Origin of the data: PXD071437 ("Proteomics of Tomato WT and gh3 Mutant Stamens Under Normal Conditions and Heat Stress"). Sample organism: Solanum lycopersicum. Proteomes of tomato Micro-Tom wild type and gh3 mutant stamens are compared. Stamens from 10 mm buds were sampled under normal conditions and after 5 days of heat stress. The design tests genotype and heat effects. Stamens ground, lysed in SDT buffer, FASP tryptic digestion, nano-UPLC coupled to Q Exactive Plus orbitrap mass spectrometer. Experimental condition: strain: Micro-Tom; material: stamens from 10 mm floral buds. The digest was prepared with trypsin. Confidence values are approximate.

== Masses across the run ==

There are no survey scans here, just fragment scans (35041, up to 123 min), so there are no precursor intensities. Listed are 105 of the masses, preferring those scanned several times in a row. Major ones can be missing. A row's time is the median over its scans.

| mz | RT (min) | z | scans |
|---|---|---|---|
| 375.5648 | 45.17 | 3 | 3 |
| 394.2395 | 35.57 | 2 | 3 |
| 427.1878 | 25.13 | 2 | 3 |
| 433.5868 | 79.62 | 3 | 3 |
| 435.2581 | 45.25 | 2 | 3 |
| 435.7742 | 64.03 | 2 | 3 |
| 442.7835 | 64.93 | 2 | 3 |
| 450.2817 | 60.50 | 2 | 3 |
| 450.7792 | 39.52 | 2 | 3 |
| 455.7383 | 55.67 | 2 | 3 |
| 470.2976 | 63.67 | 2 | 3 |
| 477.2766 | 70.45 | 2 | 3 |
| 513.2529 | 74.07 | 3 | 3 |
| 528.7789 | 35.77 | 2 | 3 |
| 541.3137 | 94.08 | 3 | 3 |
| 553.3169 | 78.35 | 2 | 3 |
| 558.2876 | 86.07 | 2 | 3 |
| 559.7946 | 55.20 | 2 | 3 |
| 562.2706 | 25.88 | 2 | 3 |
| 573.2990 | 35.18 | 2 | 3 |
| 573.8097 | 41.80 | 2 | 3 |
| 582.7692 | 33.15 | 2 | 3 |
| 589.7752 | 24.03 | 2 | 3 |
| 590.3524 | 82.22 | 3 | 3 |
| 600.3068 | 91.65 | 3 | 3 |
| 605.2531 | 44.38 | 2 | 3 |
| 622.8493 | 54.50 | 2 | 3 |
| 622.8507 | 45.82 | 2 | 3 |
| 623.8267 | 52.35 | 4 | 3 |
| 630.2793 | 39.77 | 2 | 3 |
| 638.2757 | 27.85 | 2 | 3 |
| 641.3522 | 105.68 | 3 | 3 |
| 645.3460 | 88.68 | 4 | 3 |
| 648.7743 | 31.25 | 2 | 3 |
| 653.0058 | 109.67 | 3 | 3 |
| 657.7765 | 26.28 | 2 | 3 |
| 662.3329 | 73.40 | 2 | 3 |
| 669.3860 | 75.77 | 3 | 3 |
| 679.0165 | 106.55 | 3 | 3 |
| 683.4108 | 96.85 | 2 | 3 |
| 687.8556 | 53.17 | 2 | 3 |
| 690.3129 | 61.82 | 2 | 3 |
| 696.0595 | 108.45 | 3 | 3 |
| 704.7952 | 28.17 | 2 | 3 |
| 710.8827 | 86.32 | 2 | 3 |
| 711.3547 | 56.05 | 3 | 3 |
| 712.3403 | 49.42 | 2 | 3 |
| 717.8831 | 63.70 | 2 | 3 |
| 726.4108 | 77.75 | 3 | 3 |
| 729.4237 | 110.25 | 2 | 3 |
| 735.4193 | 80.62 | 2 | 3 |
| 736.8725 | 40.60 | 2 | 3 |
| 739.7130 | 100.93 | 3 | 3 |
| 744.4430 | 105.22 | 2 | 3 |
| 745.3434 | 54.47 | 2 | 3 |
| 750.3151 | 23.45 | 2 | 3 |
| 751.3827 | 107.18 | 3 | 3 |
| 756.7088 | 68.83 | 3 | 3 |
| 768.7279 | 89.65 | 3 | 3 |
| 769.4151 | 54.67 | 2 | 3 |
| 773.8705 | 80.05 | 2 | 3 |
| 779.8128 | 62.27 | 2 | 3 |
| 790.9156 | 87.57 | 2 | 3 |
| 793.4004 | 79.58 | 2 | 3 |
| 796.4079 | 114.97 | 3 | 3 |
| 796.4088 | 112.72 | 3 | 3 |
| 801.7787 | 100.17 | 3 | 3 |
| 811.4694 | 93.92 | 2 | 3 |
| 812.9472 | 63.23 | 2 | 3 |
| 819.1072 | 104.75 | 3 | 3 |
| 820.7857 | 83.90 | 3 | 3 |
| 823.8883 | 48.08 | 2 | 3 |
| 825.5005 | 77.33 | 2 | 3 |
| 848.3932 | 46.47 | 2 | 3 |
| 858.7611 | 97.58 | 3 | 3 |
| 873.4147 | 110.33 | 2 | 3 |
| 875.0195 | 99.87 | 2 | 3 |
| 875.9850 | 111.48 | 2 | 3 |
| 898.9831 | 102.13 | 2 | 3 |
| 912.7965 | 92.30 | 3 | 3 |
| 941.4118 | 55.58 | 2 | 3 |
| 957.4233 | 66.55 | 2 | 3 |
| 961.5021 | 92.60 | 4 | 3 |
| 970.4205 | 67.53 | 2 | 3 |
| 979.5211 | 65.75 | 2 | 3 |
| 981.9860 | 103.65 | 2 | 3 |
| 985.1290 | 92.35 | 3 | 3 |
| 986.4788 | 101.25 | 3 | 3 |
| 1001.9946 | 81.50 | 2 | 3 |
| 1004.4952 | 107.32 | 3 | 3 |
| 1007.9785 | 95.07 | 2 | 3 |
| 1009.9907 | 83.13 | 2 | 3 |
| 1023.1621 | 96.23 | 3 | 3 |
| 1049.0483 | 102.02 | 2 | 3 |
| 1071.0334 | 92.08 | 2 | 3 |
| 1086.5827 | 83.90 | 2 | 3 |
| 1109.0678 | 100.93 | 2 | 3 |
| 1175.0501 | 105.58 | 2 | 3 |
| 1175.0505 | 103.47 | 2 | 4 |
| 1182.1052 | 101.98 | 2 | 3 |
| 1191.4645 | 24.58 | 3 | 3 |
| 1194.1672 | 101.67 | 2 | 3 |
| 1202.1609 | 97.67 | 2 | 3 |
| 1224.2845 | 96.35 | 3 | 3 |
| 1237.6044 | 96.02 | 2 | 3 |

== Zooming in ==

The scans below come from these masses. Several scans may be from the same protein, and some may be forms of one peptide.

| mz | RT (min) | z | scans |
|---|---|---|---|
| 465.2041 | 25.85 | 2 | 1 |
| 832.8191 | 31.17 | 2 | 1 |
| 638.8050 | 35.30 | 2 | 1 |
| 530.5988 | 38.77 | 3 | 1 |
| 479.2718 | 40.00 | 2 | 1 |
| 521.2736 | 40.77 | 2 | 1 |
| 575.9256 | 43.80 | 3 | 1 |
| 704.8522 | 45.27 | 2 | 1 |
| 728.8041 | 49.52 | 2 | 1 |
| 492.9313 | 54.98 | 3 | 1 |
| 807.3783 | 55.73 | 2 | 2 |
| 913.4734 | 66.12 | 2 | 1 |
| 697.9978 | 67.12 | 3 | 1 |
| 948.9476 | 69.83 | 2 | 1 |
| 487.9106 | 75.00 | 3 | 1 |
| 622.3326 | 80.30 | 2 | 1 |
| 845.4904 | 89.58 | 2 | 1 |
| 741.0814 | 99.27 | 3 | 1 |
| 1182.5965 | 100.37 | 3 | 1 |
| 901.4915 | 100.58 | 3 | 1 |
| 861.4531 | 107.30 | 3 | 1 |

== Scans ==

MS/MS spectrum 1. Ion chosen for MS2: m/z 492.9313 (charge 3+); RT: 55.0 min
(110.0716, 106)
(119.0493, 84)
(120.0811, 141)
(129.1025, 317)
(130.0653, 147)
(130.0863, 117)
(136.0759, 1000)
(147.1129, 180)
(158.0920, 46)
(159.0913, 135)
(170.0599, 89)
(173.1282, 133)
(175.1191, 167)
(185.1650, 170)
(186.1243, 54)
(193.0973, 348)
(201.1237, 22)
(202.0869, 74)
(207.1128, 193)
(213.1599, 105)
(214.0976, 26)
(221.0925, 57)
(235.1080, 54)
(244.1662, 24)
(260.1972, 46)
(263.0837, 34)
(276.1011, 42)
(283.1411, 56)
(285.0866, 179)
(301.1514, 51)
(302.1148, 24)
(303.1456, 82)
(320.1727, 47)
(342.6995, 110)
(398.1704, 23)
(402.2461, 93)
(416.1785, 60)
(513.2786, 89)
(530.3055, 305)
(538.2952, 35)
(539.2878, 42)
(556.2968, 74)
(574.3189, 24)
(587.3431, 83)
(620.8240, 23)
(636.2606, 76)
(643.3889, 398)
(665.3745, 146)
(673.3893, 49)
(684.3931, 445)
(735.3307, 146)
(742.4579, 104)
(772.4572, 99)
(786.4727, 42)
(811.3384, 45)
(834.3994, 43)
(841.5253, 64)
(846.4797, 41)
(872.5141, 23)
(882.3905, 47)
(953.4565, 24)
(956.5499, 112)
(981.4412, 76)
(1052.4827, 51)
Proposed sequence: GYDGKDVVLQNLR - almost certain, 99%
Protein: EGF-like calcium-binding domain-containing protein (LOC101261176, A0A3Q7IJ81)
Annotation:
- 136.0759: Y immonium
- 158.0920: y1-NH3
- 175.1191: y1
- 185.1650: int(VL-CO)
- 186.1243: int(GK)
- 193.0973: a2
- 213.1599: int(VL)
- 221.0925: b2
- 301.1514: int(DGK)
- 402.2461: y3
- 416.1785: int(DGKD)
- 513.2786: y4-NH3
- 530.3055: y4
- 636.2606: b6
- 643.3889: y5
- 735.3307: b7
- 742.4579: y6
- 834.3994: b8
- 841.5253: y7
- 956.5499: y8

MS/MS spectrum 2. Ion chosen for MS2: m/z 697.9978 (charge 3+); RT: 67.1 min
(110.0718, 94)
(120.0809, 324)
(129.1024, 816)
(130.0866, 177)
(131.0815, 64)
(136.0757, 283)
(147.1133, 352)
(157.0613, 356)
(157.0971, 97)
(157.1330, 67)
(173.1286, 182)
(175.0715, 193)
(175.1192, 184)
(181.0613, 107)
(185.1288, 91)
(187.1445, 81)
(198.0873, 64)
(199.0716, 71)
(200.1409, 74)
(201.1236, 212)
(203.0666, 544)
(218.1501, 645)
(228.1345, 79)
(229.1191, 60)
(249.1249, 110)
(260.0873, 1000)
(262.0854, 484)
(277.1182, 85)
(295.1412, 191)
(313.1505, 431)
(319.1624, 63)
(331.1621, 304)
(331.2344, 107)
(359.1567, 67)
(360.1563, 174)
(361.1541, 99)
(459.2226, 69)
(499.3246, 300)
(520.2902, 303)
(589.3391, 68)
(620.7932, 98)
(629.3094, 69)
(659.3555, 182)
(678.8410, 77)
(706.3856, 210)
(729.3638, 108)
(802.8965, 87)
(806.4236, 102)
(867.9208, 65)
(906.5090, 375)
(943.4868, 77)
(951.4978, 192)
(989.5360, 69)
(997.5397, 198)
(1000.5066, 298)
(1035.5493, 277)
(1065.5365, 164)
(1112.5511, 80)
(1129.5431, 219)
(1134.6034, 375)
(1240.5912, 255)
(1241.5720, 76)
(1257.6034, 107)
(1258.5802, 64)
Proposed sequence: SDGVEFTVQEGHFC[+57.0215]PAIAK - almost certain, 99%
Protein: peptidylprolyl isomerase (FKBP62b, A0A3Q7I412)
Annotation:
- 110.0718: H immonium
- 120.0809: F immonium
- 129.1024: y1-H2O
- 130.0866: y1-NH3
- 147.1133: y1
- 157.0971: int(GV)
- 157.1330: int(AI-CO)
- 175.0715: a2
- 185.1288: int(AI)
- 200.1409: y2-H2O
- 201.1236: y2-NH3
- 203.0666: b2
- 218.1501: y2
- 228.1345: int(VQ)
- 229.1191: int(VE)
- 249.1249: int(FT)
- 260.0873: b3
- 277.1182: int(EF)
- 331.1621: a4
- 331.2344: y3
- 359.1567: b4
- 499.3246: y5
- 620.7932: y11-NH3 2+
- 629.3094: y11 2+
- 659.3555: y6
- 678.8410: y12 2+
- 729.3638: y13 2+
- 802.8965: y14 2+
- 806.4236: y7
- 943.4868: y8
- 1000.5066: y9
- 1129.5431: y10
- 1240.5912: y11-NH3
- 1257.6034: y11
Another precursor seems to contribute: NM[+15.9949]VESLSVPTFR, 2+, precursor 698.35. Ions: y1 175.1192, b2 262.0854, b3 361.1541, y4 520.2902, y6 706.3856, y8 906.5090, y9 1035.5493

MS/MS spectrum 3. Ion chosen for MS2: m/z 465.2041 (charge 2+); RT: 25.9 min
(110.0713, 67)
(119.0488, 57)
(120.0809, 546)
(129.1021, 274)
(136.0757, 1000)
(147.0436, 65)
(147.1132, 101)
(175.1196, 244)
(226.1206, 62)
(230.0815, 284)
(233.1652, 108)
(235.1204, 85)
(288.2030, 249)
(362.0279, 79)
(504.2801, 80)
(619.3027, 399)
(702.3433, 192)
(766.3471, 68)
Proposed sequence: YM[+15.9949]DSEIR - almost certain, 99%
Protein: EGF-like calcium-binding domain-containing protein (LOC101261176, A0A3Q7IJ81)
Annotation:
- 136.0757: Y immonium
- 175.1196: y1
- 288.2030: y2
- 504.2801: y4
- 619.3027: y5
- 702.3433: y6-CH4SO
- 766.3471: y6

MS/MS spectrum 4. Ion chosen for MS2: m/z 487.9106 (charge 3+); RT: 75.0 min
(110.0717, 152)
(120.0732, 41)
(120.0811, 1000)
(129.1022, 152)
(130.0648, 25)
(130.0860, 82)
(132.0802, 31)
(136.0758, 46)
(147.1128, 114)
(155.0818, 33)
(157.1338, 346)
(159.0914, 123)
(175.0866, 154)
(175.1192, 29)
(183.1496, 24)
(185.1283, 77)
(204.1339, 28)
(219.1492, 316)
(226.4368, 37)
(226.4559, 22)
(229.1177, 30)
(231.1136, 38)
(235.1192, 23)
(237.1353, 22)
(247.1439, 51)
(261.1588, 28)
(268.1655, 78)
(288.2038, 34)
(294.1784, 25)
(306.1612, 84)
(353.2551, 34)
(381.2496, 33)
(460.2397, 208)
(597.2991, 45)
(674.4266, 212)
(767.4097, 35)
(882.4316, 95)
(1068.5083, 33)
Proposed sequence: FVFWDAVHPSEK - almost certain, 99%
Protein: Uncharacterized protein (LOC101244636, A0A3Q7F5B6)
Annotation:
- 110.0717: H immonium
- 120.0811: F immonium
- 129.1022: y1-H2O
- 130.0860: y1-NH3
- 147.1128: y1
- 159.0914: W immonium
- 219.1492: a2
- 235.1192: int(HP)
- 237.1353: int(VH)
- 247.1439: b2
- 460.2397: y4
- 597.2991: y5
- 767.4097: y7
- 882.4316: y8
- 1068.5083: y9

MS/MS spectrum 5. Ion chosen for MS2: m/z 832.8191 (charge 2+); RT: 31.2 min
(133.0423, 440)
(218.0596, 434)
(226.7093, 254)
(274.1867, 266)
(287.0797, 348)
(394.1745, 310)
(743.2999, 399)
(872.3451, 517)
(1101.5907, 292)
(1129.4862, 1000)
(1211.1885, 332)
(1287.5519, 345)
Proposed sequence: GC[+57.0215]C[+57.0215]GTGTVEYGESC[+57.0215]K - highly likely, 90%
Protein: Uncharacterized protein (LOC101244636, A0A3Q7F5B6)
Annotation:
- 133.0423: C(cam) immonium
- 218.0596: b2
- 394.1745: y3
- 743.2999: y6
- 872.3451: y7
- 1129.4862: y10
- 1287.5519: y12

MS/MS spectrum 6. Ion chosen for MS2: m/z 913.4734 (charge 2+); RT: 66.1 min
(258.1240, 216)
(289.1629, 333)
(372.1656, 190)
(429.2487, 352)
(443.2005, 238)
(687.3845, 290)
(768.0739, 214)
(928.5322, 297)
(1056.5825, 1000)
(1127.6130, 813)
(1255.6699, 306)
Proposed sequence: AWNAQQAGAGAILVADNR - almost certain, 99%
Protein: a variant or close relative of EGF-like calcium-binding domain-containing protein (LOC101261176, A0A3Q7IJ81)
Annotation:
- 258.1240: b2
- 289.1629: y2
- 372.1656: b3
- 443.2005: b4
- 687.3845: y6
- 928.5322: y9
- 1056.5825: y11
- 1127.6130: y12
- 1255.6699: y13

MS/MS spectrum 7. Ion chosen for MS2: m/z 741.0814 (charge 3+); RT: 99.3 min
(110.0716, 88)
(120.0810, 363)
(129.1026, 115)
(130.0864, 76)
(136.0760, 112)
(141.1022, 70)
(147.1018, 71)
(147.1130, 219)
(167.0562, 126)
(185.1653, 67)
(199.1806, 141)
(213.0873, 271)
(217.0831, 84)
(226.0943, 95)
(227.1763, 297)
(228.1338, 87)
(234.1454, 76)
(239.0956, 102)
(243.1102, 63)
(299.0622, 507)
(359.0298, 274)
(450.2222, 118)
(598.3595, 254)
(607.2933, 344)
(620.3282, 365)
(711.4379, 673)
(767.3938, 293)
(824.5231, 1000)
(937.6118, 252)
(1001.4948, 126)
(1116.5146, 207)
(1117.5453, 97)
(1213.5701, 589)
Proposed sequence: KGEVALLIIAPDYAFGLSESK - highly likely, 90%
Protein: peptidylprolyl isomerase (FKBP62b, A0A3Q7I412)
Annotation:
- 120.0810: F immonium
- 129.1026: y1-H2O
- 130.0864: y1-NH3
- 136.0760: Y immonium
- 147.1130: y1
- 199.1806: int(LL-CO)
- 213.0873: int(PD)
- 217.0831: int(SE)
- 227.1763: int(LL)
- 234.1454: y2
- 450.2222: y4
- 598.3595: b6
- 607.2933: y11 2+
- 620.3282: y6
- 711.4379: b7
- 767.3938: y7
- 824.5231: b8
- 937.6118: b9
- 1001.4948: y9
- 1116.5146: y10
- 1213.5701: y11

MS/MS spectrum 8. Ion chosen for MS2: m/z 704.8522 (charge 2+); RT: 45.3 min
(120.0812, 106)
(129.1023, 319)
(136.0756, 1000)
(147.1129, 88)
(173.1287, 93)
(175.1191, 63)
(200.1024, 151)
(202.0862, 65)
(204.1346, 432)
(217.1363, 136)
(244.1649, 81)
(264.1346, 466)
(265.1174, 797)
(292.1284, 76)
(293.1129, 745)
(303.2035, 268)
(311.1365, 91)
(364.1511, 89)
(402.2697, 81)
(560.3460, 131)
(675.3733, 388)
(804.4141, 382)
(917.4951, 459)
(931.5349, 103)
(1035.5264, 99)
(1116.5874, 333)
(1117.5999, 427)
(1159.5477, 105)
Proposed sequence: YEAQLEDGSLVGK - almost certain, 99%
Protein: peptidylprolyl isomerase (FKBP62b, A0A3Q7I412)
Annotation:
- 129.1023: y1-H2O
- 136.0756: Y immonium
- 147.1129: y1
- 200.1024: int(AQ)
- 204.1346: y2
- 265.1174: a2
- 293.1129: b2
- 303.2035: y3
- 364.1511: b3
- 560.3460: y6
- 675.3733: y7
- 804.4141: y8
- 917.4951: y9
- 1116.5874: y11
- 1117.5999: y11 iso1

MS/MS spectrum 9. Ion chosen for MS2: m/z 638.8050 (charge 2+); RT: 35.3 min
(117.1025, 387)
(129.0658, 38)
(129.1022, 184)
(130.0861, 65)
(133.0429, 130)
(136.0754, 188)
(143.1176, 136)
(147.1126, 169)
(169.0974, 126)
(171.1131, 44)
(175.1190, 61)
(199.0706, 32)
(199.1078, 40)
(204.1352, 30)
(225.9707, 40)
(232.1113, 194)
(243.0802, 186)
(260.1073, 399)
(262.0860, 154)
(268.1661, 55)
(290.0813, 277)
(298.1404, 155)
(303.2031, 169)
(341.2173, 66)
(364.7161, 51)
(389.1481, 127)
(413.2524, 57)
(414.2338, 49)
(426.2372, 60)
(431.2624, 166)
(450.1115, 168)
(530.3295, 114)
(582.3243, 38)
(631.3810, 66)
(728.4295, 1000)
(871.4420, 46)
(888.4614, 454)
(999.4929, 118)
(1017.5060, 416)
Proposed sequence: VC[+57.0215]EC[+57.0215]PTVQGVK - almost certain, 99%
Protein: EGF-like calcium-binding domain-containing protein (LOC101261176, A0A3Q7IJ81)
Annotation:
- 129.1022: y1-H2O
- 130.0861: y1-NH3
- 133.0429: C(cam) immonium
- 147.1126: y1
- 171.1131: int(PT-CO)
- 199.1078: int(PT)
- 232.1113: a2
- 260.1073: b2
- 262.0860: int(C[+57.0215]E-CO)
- 290.0813: int(C[+57.0215]E)
- 303.2031: y3
- 364.7161: y7 2+
- 389.1481: b3
- 413.2524: y4-H2O
- 414.2338: y4-NH3
- 426.2372: int(PTVQ)
- 431.2624: y4
- 450.1115: int(C[+57.0215]EC[+57.0215])
- 530.3295: y5
- 582.3243: int(PTVQGV)
- 631.3810: y6
- 728.4295: y7
- 871.4420: y8-NH3
- 888.4614: y8
- 999.4929: y9-H2O
- 1017.5060: y9

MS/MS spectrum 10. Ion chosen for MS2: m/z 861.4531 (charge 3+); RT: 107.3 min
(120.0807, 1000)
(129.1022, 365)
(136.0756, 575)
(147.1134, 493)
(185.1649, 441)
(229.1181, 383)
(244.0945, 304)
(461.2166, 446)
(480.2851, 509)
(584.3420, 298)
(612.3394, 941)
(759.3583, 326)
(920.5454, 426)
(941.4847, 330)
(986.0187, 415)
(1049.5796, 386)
Proposed sequence: QDLGVVPPNSTVYYEVELVSFVK - highly likely, 90%
Protein: peptidylprolyl isomerase (FKBP62b, A0A3Q7I412)
Annotation:
- 120.0807: F immonium
- 129.1022: y1-H2O
- 136.0756: Y immonium
- 147.1134: y1
- 229.1181: int(DL)
- 244.0945: b2
- 480.2851: y4
- 584.3420: a6
- 612.3394: b6
- 920.5454: y8
- 986.0187: y17 2+
- 1049.5796: y9

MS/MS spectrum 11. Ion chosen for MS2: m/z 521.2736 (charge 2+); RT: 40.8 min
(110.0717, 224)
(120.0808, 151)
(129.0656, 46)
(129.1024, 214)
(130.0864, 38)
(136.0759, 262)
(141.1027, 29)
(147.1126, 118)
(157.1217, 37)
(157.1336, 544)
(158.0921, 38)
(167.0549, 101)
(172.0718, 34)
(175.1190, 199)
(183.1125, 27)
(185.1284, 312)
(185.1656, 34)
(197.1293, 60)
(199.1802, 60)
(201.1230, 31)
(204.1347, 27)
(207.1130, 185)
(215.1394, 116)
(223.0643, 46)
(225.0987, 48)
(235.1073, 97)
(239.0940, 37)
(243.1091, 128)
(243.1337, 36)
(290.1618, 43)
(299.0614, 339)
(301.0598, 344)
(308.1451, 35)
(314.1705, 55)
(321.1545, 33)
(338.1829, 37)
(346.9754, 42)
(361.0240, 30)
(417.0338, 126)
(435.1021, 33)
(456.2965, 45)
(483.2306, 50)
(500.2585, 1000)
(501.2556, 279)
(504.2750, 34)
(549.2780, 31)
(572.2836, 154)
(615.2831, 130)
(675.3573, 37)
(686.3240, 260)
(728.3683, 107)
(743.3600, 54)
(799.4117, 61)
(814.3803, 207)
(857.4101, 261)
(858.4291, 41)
Proposed sequence: ALEIDPNNR - more likely than not, 65%; alternatively something unlisted - less likely, 35%
Protein: peptidylprolyl isomerase (FKBP62b, A0A3Q7I412), if the peptide is right
Annotation:
- 157.1336: a2
- 158.0921: y1-NH3
- 175.1190: y1
- 185.1284: b2
- 308.1451: y5 2+
- 314.1705: b3
- 483.2306: y4-NH3
- 500.2585: y4
- 615.2831: y5
- 728.3683: y6
- 857.4101: y7

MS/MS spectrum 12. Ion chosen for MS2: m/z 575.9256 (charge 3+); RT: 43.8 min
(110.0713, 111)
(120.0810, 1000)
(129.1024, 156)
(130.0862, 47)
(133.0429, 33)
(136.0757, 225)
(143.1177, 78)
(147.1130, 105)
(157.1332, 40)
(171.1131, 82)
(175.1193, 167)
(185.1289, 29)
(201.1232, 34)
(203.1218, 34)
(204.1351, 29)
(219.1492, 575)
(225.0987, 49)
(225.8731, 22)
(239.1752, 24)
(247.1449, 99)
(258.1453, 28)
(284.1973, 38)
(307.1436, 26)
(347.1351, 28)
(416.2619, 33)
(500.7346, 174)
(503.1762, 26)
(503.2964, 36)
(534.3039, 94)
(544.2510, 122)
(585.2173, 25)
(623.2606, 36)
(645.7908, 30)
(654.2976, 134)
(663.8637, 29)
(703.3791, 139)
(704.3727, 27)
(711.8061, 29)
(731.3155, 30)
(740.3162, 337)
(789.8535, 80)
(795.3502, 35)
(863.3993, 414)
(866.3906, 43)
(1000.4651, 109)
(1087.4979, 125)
Proposed sequence: FVGDGYSHC[+57.0215]EASGALR - almost certain, 99%
Protein: EGF-like calcium-binding domain-containing protein (LOC101261176, A0A3Q7IJ81)
Annotation:
- 110.0713: H immonium
- 120.0810: F immonium
- 133.0429: C(cam) immonium
- 136.0757: Y immonium
- 157.1332: int(AL-CO)
- 175.1193: y1
- 185.1289: int(AL)
- 219.1492: a2
- 225.0987: int(SH)
- 247.1449: b2
- 416.2619: y4
- 500.7346: y9 2+
- 503.2964: y5
- 544.2510: y10 2+
- 645.7908: y12-NH3 2+
- 654.2976: y12 2+
- 703.3791: y7
- 711.8061: y13 2+
- 731.3155: y14-H2O 2+
- 740.3162: y14 2+
- 789.8535: y15 2+
- 863.3993: y8
- 1000.4651: y9
- 1087.4979: y10

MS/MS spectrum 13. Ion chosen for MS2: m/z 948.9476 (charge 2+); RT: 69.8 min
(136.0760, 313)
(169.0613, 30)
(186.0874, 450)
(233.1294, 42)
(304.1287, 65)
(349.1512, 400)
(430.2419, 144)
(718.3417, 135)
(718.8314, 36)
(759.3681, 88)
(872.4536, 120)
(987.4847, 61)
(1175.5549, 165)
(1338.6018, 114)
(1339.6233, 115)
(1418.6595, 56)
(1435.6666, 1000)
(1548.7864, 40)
Proposed sequence: ANYLPYGMDLNSQPTGR - almost certain, 99%
Protein: Uncharacterized protein (LOC101244636, A0A3Q7F5B6)
Annotation:
- 136.0760: Y immonium
- 169.0613: b2-NH3
- 186.0874: b2
- 349.1512: b3
- 430.2419: y4
- 718.3417: y13 2+
- 759.3681: y7
- 872.4536: y8
- 987.4847: y9
- 1175.5549: y11
- 1338.6018: y12
- 1339.6233: b12
- 1418.6595: y13-NH3
- 1435.6666: y13

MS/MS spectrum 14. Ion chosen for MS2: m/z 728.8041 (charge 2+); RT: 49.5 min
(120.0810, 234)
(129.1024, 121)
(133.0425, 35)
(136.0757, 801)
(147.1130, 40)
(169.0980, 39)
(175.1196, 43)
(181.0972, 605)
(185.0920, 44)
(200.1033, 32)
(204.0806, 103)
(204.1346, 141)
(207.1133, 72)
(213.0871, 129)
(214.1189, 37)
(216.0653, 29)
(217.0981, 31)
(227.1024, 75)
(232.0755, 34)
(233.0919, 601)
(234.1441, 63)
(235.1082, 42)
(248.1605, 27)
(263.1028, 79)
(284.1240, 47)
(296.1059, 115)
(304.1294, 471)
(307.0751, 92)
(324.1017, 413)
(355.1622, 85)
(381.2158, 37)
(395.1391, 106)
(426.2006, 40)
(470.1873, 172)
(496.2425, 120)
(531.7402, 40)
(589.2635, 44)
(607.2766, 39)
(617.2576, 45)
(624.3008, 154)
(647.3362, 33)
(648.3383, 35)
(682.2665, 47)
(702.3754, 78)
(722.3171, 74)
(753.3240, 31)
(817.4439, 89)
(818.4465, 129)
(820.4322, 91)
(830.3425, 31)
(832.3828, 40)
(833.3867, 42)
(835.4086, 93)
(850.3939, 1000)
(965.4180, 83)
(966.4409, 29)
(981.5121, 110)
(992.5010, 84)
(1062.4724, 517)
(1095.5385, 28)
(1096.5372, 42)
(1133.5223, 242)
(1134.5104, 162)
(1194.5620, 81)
Proposed sequence: YC[+57.0215]APDPEQDFSK - almost certain, 99%
Protein: EGF-like calcium-binding domain-containing protein (LOC101261176, A0A3Q7IJ81)
Annotation:
- 120.0810: F immonium
- 129.1024: y1-H2O
- 133.0425: C(cam) immonium
- 136.0757: Y immonium
- 147.1130: y1
- 169.0980: int(AP)
- 185.0920: int(PD-CO)
- 204.0806: int(C[+57.0215]A-CO)
- 207.1133: int(FS-CO)
- 213.0871: int(PD)
- 217.0981: int(FS-H2O)
- 227.1024: int(PE)
- 232.0755: int(C[+57.0215]A)
- 234.1441: y2
- 235.1082: int(FS)
- 263.1028: int(DF)
- 284.1240: int(APD)
- 296.1059: a2
- 324.1017: b2
- 355.1622: int(PEQ)
- 381.2158: y3
- 395.1391: b3
- 470.1873: int(DPEQ)
- 496.2425: y4
- 531.7402: y9 2+
- 607.2766: y5-NH3
- 617.2576: int(PEQDF)
- 624.3008: y5
- 682.2665: int(PDPEQD)
- 832.3828: y7-H2O
- 833.3867: y7-H2O iso1
- 850.3939: y7
- 965.4180: y8
- 1062.4724: y9
- 1133.5223: y10

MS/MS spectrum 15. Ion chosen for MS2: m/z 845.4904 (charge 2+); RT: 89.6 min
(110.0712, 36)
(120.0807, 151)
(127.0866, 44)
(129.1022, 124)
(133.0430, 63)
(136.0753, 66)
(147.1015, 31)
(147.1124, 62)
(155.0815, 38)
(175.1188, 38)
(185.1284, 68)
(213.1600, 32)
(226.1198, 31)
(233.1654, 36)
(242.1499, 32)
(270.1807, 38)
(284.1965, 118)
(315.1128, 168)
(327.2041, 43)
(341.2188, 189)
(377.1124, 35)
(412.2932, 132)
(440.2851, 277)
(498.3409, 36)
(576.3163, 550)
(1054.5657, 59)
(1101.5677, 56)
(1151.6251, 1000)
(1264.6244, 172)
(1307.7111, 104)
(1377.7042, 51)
Proposed sequence: LAVVGVPPLGC[+57.0215]EPLIR - almost certain, 99%
Protein: Uncharacterized protein (LOC101244636, A0A3Q7F5B6)
Annotation:
- 133.0430: C(cam) immonium
- 175.1188: y1
- 185.1284: b2
- 270.1807: int(AVV)
- 284.1965: b3
- 327.2041: int(AVVG)
- 412.2932: a5
- 440.2851: b5
- 498.3409: y4
- 576.3163: y10 2+
- 1054.5657: y9
- 1151.6251: y10
- 1307.7111: y12
Another precursor seems to contribute: GPC[+57.0215]IYEIC[+57.0215]YLYLK, 2+, precursor 846.41. Ions: y1 147.1124, b2 155.0815, b3 315.1128, y8 1101.5677, y9 1264.6244, y10 1377.7042

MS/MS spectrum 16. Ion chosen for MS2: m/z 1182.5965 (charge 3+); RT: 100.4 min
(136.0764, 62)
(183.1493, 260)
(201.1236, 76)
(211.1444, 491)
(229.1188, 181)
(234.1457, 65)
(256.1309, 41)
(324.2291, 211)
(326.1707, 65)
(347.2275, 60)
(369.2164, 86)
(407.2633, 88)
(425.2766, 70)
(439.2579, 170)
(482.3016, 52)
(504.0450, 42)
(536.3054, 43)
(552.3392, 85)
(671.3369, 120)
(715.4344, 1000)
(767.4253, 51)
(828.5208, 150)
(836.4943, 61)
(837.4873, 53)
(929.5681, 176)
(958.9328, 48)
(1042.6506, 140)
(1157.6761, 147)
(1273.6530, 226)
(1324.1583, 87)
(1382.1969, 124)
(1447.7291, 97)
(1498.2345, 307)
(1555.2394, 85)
Proposed sequence: VEPLITMDTPEEEDAKADYLQDITIPSALISK - highly likely, 90%
Protein: a variant or close relative of EGF-like calcium-binding domain-containing protein (LOC101261176, A0A3Q7IJ81)
Annotation:
- 136.0764: Y immonium
- 183.1493: int(PL-CO)
- 201.1236: a2
- 211.1444: int(PL)
- 229.1188: b2
- 234.1457: y2
- 256.1309: int(PSA)
- 324.2291: int(PLI)
- 326.1707: b3
- 347.2275: y3
- 369.2164: int(IPSA)
- 425.2766: int(PLIT)
- 439.2579: b4
- 552.3392: b5
- 715.4344: y7
- 828.5208: y8
- 929.5681: y9
- 1042.6506: y10
- 1157.6761: y11
- 1273.6530: y23 2+
- 1324.1583: y24 2+

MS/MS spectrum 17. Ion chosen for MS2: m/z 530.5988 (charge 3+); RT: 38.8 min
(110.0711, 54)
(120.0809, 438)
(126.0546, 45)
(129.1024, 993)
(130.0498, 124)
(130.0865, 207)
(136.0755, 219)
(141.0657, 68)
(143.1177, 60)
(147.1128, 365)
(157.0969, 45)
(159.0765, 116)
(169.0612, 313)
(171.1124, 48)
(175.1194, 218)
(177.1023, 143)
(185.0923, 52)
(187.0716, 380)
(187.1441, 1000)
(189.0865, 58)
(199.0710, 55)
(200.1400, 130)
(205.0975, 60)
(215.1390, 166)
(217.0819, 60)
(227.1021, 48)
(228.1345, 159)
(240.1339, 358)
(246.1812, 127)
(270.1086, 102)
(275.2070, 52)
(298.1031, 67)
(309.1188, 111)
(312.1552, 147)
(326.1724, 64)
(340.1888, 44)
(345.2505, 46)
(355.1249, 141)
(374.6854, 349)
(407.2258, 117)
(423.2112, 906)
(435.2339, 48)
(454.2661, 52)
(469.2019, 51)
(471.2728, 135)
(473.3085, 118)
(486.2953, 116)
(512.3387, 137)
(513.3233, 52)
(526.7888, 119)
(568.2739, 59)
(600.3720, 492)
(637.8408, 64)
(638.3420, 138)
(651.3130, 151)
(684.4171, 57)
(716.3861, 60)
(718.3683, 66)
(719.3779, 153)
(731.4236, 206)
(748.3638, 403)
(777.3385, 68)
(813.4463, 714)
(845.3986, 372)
Proposed sequence: EGEGFEKPNEGAVVK - almost certain, 99%
Protein: peptidylprolyl isomerase (FKBP62b, A0A3Q7I412)
Annotation:
- 120.0809: F immonium
- 129.1024: y1-H2O
- 130.0865: y1-NH3
- 147.1128: y1
- 159.0765: a2
- 169.0612: b2-H2O
- 187.0716: b2
- 228.1345: int(GAV)
- 246.1812: y2
- 298.1031: b3-H2O
- 345.2505: y3
- 355.1249: b4-H2O
- 407.2258: y8 2+
- 469.2019: int(PNEGA)
- 471.2728: y9 2+
- 473.3085: y5
- 526.7888: y10-H2O 2+
- 568.2739: int(PNEGAV)
- 637.8408: y12 2+
- 716.3861: y7
- 777.3385: b7
- 813.4463: y8

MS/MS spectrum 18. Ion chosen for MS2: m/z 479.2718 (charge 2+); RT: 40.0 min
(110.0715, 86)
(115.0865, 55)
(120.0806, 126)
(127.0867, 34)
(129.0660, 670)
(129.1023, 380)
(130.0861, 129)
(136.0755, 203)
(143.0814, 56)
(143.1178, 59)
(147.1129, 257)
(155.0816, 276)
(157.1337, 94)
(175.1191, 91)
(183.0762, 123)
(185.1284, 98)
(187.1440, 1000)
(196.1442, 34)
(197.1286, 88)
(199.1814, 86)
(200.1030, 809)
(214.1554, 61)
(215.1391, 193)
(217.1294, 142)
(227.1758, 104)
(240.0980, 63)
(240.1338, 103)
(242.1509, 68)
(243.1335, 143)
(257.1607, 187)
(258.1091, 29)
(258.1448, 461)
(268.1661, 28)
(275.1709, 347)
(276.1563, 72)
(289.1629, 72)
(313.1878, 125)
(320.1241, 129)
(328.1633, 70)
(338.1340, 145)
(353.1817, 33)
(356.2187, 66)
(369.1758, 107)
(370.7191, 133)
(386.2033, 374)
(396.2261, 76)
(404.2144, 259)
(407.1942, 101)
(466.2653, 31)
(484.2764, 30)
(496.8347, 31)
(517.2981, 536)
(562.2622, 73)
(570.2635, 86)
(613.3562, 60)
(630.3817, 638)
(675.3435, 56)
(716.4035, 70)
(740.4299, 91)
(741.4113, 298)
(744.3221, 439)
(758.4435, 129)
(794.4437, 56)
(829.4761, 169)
Proposed sequence: GAAQILEQK - almost certain, 99%
Protein: EGF-like calcium-binding domain-containing protein (LOC101261176, A0A3Q7IJ81)
Annotation:
- 115.0865: int(AA-CO)
- 129.0660: b2
- 129.1023: y1-H2O
- 130.0861: y1-NH3
- 143.0814: int(AA)
- 147.1129: y1
- 199.1814: int(IL-CO)
- 200.1030: b3
- 214.1554: int(QI-CO)
- 215.1391: int(LE-CO)
- 227.1758: int(IL)
- 240.0980: int(EQ-H2O)
- 242.1509: int(QI)
- 243.1335: int(LE)
- 257.1607: y2-H2O
- 258.1091: int(EQ)
- 258.1448: y2-NH3
- 275.1709: y2
- 313.1878: int(AQI)
- 328.1633: b4
- 356.2187: int(ILE)
- 370.7191: y6-H2O 2+
- 386.2033: y3-H2O
- 404.2144: y3
- 484.2764: int(QILE)
- 517.2981: y4
- 613.3562: y5-NH3
- 630.3817: y5
- 740.4299: y6-H2O
- 741.4113: y6-NH3
- 758.4435: y6
- 829.4761: y7

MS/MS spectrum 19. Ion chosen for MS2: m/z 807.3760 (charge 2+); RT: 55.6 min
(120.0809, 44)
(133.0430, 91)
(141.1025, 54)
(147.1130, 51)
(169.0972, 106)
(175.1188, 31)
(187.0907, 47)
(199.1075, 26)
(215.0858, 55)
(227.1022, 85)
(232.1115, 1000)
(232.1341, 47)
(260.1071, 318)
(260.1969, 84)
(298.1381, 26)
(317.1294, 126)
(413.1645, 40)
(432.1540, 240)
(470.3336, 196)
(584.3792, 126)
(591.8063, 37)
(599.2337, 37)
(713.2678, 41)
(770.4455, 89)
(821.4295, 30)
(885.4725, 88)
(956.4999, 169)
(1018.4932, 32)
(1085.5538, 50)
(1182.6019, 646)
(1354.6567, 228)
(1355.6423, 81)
Proposed sequence: C[+57.0215]VGDPEADADNPILK - almost certain, 99%
Protein: EGF-like calcium-binding domain-containing protein (LOC101261176, A0A3Q7IJ81)
Annotation:
- 133.0430: a1
- 147.1130: y1
- 199.1075: int(PE-CO)
- 227.1022: int(PE)
- 232.1115: a2
- 260.1071: b2
- 260.1969: y2
- 298.1381: int(PEA)
- 317.1294: b3
- 432.1540: b4
- 470.3336: y4
- 584.3792: y5
- 591.8063: y11 2+
- 599.2337: int(PEADAD)
- 770.4455: y7
- 885.4725: y8
- 956.4999: y9
- 1085.5538: y10
- 1182.6019: y11
- 1354.6567: y13

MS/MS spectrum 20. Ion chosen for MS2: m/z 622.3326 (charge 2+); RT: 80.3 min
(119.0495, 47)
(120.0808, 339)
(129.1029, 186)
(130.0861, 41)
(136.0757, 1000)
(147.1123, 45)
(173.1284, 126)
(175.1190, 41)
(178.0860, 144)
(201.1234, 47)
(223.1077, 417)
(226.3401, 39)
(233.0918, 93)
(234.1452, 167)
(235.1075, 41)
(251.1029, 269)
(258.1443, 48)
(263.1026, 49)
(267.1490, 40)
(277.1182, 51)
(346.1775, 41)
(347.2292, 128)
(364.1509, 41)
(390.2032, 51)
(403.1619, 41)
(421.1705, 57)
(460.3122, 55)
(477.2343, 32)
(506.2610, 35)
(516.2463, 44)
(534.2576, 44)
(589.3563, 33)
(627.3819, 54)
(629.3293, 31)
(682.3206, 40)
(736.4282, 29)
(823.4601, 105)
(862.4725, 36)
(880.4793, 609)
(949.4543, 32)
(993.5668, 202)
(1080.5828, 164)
Proposed sequence: YSIGSFELLSK - almost certain, 99%
Protein: Sugar phosphate transporter domain-containing protein (LOC101245830, A0A3Q7JCF1)
Annotation:
- 120.0808: F immonium
- 129.1029: y1-H2O
- 130.0861: y1-NH3
- 136.0757: Y immonium
- 147.1123: y1
- 173.1284: int(SI-CO)
- 201.1234: int(SI)
- 223.1077: a2
- 233.0918: b2-H2O
- 234.1452: y2
- 235.1075: int(SF)
- 251.1029: b2
- 258.1443: int(SIG)
- 277.1182: int(FE)
- 346.1775: b3-H2O
- 347.2292: y3
- 364.1509: int(SFE)
- 390.2032: int(FEL)
- 421.1705: int(GSFE)
- 460.3122: y4
- 477.2343: int(SFEL)
- 589.3563: y5
- 736.4282: y6
- 823.4601: y7
- 862.4725: y8-H2O
- 880.4793: y8
- 993.5668: y9
- 1080.5828: y10

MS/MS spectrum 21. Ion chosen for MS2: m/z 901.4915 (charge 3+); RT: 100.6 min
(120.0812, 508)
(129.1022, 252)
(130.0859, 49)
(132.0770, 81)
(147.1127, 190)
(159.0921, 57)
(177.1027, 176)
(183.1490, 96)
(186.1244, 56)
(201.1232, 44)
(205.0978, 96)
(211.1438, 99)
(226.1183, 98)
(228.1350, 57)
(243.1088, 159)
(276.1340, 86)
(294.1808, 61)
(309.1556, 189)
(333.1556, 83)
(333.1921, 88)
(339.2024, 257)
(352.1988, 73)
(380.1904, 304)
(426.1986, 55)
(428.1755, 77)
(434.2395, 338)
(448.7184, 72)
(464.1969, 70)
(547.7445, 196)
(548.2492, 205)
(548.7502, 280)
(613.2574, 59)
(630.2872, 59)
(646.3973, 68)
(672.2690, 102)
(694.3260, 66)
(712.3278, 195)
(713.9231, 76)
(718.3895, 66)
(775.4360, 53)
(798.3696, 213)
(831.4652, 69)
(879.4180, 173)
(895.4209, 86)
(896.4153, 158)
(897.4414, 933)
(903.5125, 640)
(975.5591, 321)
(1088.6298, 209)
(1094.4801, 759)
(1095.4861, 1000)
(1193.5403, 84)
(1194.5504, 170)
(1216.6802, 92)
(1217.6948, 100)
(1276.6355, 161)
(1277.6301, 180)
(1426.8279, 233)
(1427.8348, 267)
Proposed sequence: GKPASGDGGAVPPNAPLQISLELVTWK - highly likely, 90%
Protein: peptidylprolyl isomerase (FKBP62b, A0A3Q7I412)
Annotation:
- 129.1022: y1-H2O
- 130.0859: y1-NH3
- 147.1127: y1
- 159.0921: W immonium
- 186.1244: b2
- 228.1350: int(GAV)
- 294.1808: int(VPP)
- 309.1556: int(PPN)
- 333.1921: y2
- 339.2024: int(PLQ)
- 380.1904: int(PPNA)
- 428.1755: int(PASGD)
- 434.2395: y3
- 646.3973: y5
- 713.9231: y12 2+
- 775.4360: y6
- 798.3696: b10
- 879.4180: b11-H2O
- 897.4414: b11
- 903.5125: y16 2+
- 975.5591: y8
- 1088.6298: y9
- 1216.6802: y10
- 1276.6355: b15
- 1277.6301: b15 iso1
- 1426.8279: y12
- 1427.8348: y12 iso1

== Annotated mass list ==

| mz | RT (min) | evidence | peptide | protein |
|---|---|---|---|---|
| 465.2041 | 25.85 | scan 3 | YM[+15.9949]DSEIR | EGF-like calcium-binding domain-containing protein (A0A3Q7IJ81) |
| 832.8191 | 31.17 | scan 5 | GC[+57.0215]C[+57.0215]GTGTVEYGESC[+57.0215]K | Uncharacterized protein (A0A3Q7F5B6) |
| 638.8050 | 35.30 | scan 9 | VC[+57.0215]EC[+57.0215]PTVQGVK | EGF-like calcium-binding domain-containing protein (A0A3Q7IJ81) |
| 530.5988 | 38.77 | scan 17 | EGEGFEKPNEGAVVK | FKBP62b |
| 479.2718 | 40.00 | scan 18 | GAAQILEQK | EGF-like calcium-binding domain-containing protein (A0A3Q7IJ81) |
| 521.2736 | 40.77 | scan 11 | ALEIDPNNR (uncertain) | FKBP62b, if the peptide is right |
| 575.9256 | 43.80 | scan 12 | FVGDGYSHC[+57.0215]EASGALR | EGF-like calcium-binding domain-containing protein (A0A3Q7IJ81) |
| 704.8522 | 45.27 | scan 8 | YEAQLEDGSLVGK | FKBP62b |
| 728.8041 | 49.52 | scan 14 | YC[+57.0215]APDPEQDFSK | EGF-like calcium-binding domain-containing protein (A0A3Q7IJ81) |
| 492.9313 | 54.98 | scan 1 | GYDGKDVVLQNLR | EGF-like calcium-binding domain-containing protein (A0A3Q7IJ81) |
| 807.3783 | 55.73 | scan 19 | C[+57.0215]VGDPEADADNPILK | EGF-like calcium-binding domain-containing protein (A0A3Q7IJ81) |
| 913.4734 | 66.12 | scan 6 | AWNAQQAGAGAILVADNR | a variant or close relative of EGF-like calcium-binding domain-containing protein (A0A3Q7IJ81) |
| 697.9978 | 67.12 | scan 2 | SDGVEFTVQEGHFC[+57.0215]PAIAK | FKBP62b |
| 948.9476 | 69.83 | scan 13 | ANYLPYGMDLNSQPTGR | Uncharacterized protein (A0A3Q7F5B6) |
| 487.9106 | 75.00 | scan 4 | FVFWDAVHPSEK | Uncharacterized protein (A0A3Q7F5B6) |
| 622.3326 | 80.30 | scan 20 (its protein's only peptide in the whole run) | YSIGSFELLSK | Sugar phosphate transporter domain-containing protein (A0A3Q7JCF1) (rests on one peptide) |
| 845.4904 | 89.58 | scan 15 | LAVVGVPPLGC[+57.0215]EPLIR | Uncharacterized protein (A0A3Q7F5B6) |
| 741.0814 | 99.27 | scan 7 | KGEVALLIIAPDYAFGLSESK | FKBP62b |
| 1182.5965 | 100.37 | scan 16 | VEPLITMDTPEEEDAKADYLQDITIPSALISK | a variant or close relative of EGF-like calcium-binding domain-containing protein (A0A3Q7IJ81) |
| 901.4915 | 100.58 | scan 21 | GKPASGDGGAVPPNAPLQISLELVTWK | FKBP62b |
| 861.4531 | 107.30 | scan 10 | QDLGVVPPNSTVYYEVELVSFVK | FKBP62b |

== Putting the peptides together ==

- Scans 1, 3, 6, 9, 12, 14, 16, 18 and 19: 9 peptides of EGF-like calcium-binding domain-containing protein (LOC101261176, A0A3Q7IJ81) or of its close relatives.
- Scans 2, 7, 8, 10, 17 and 21: 6 peptides of peptidylprolyl isomerase (FKBP62b, A0A3Q7I412). These scans cover residues 179-210, 235-261, 279-293 and 342-385 of its 557 residues. Scan 11 may belong here too.
- Scans 4, 5, 13 and 15: 4 peptides of Uncharacterized protein (LOC101244636, A0A3Q7F5B6). These scans cover residues 65-81, 224-239, 305-319 and 330-341 of its 360 residues.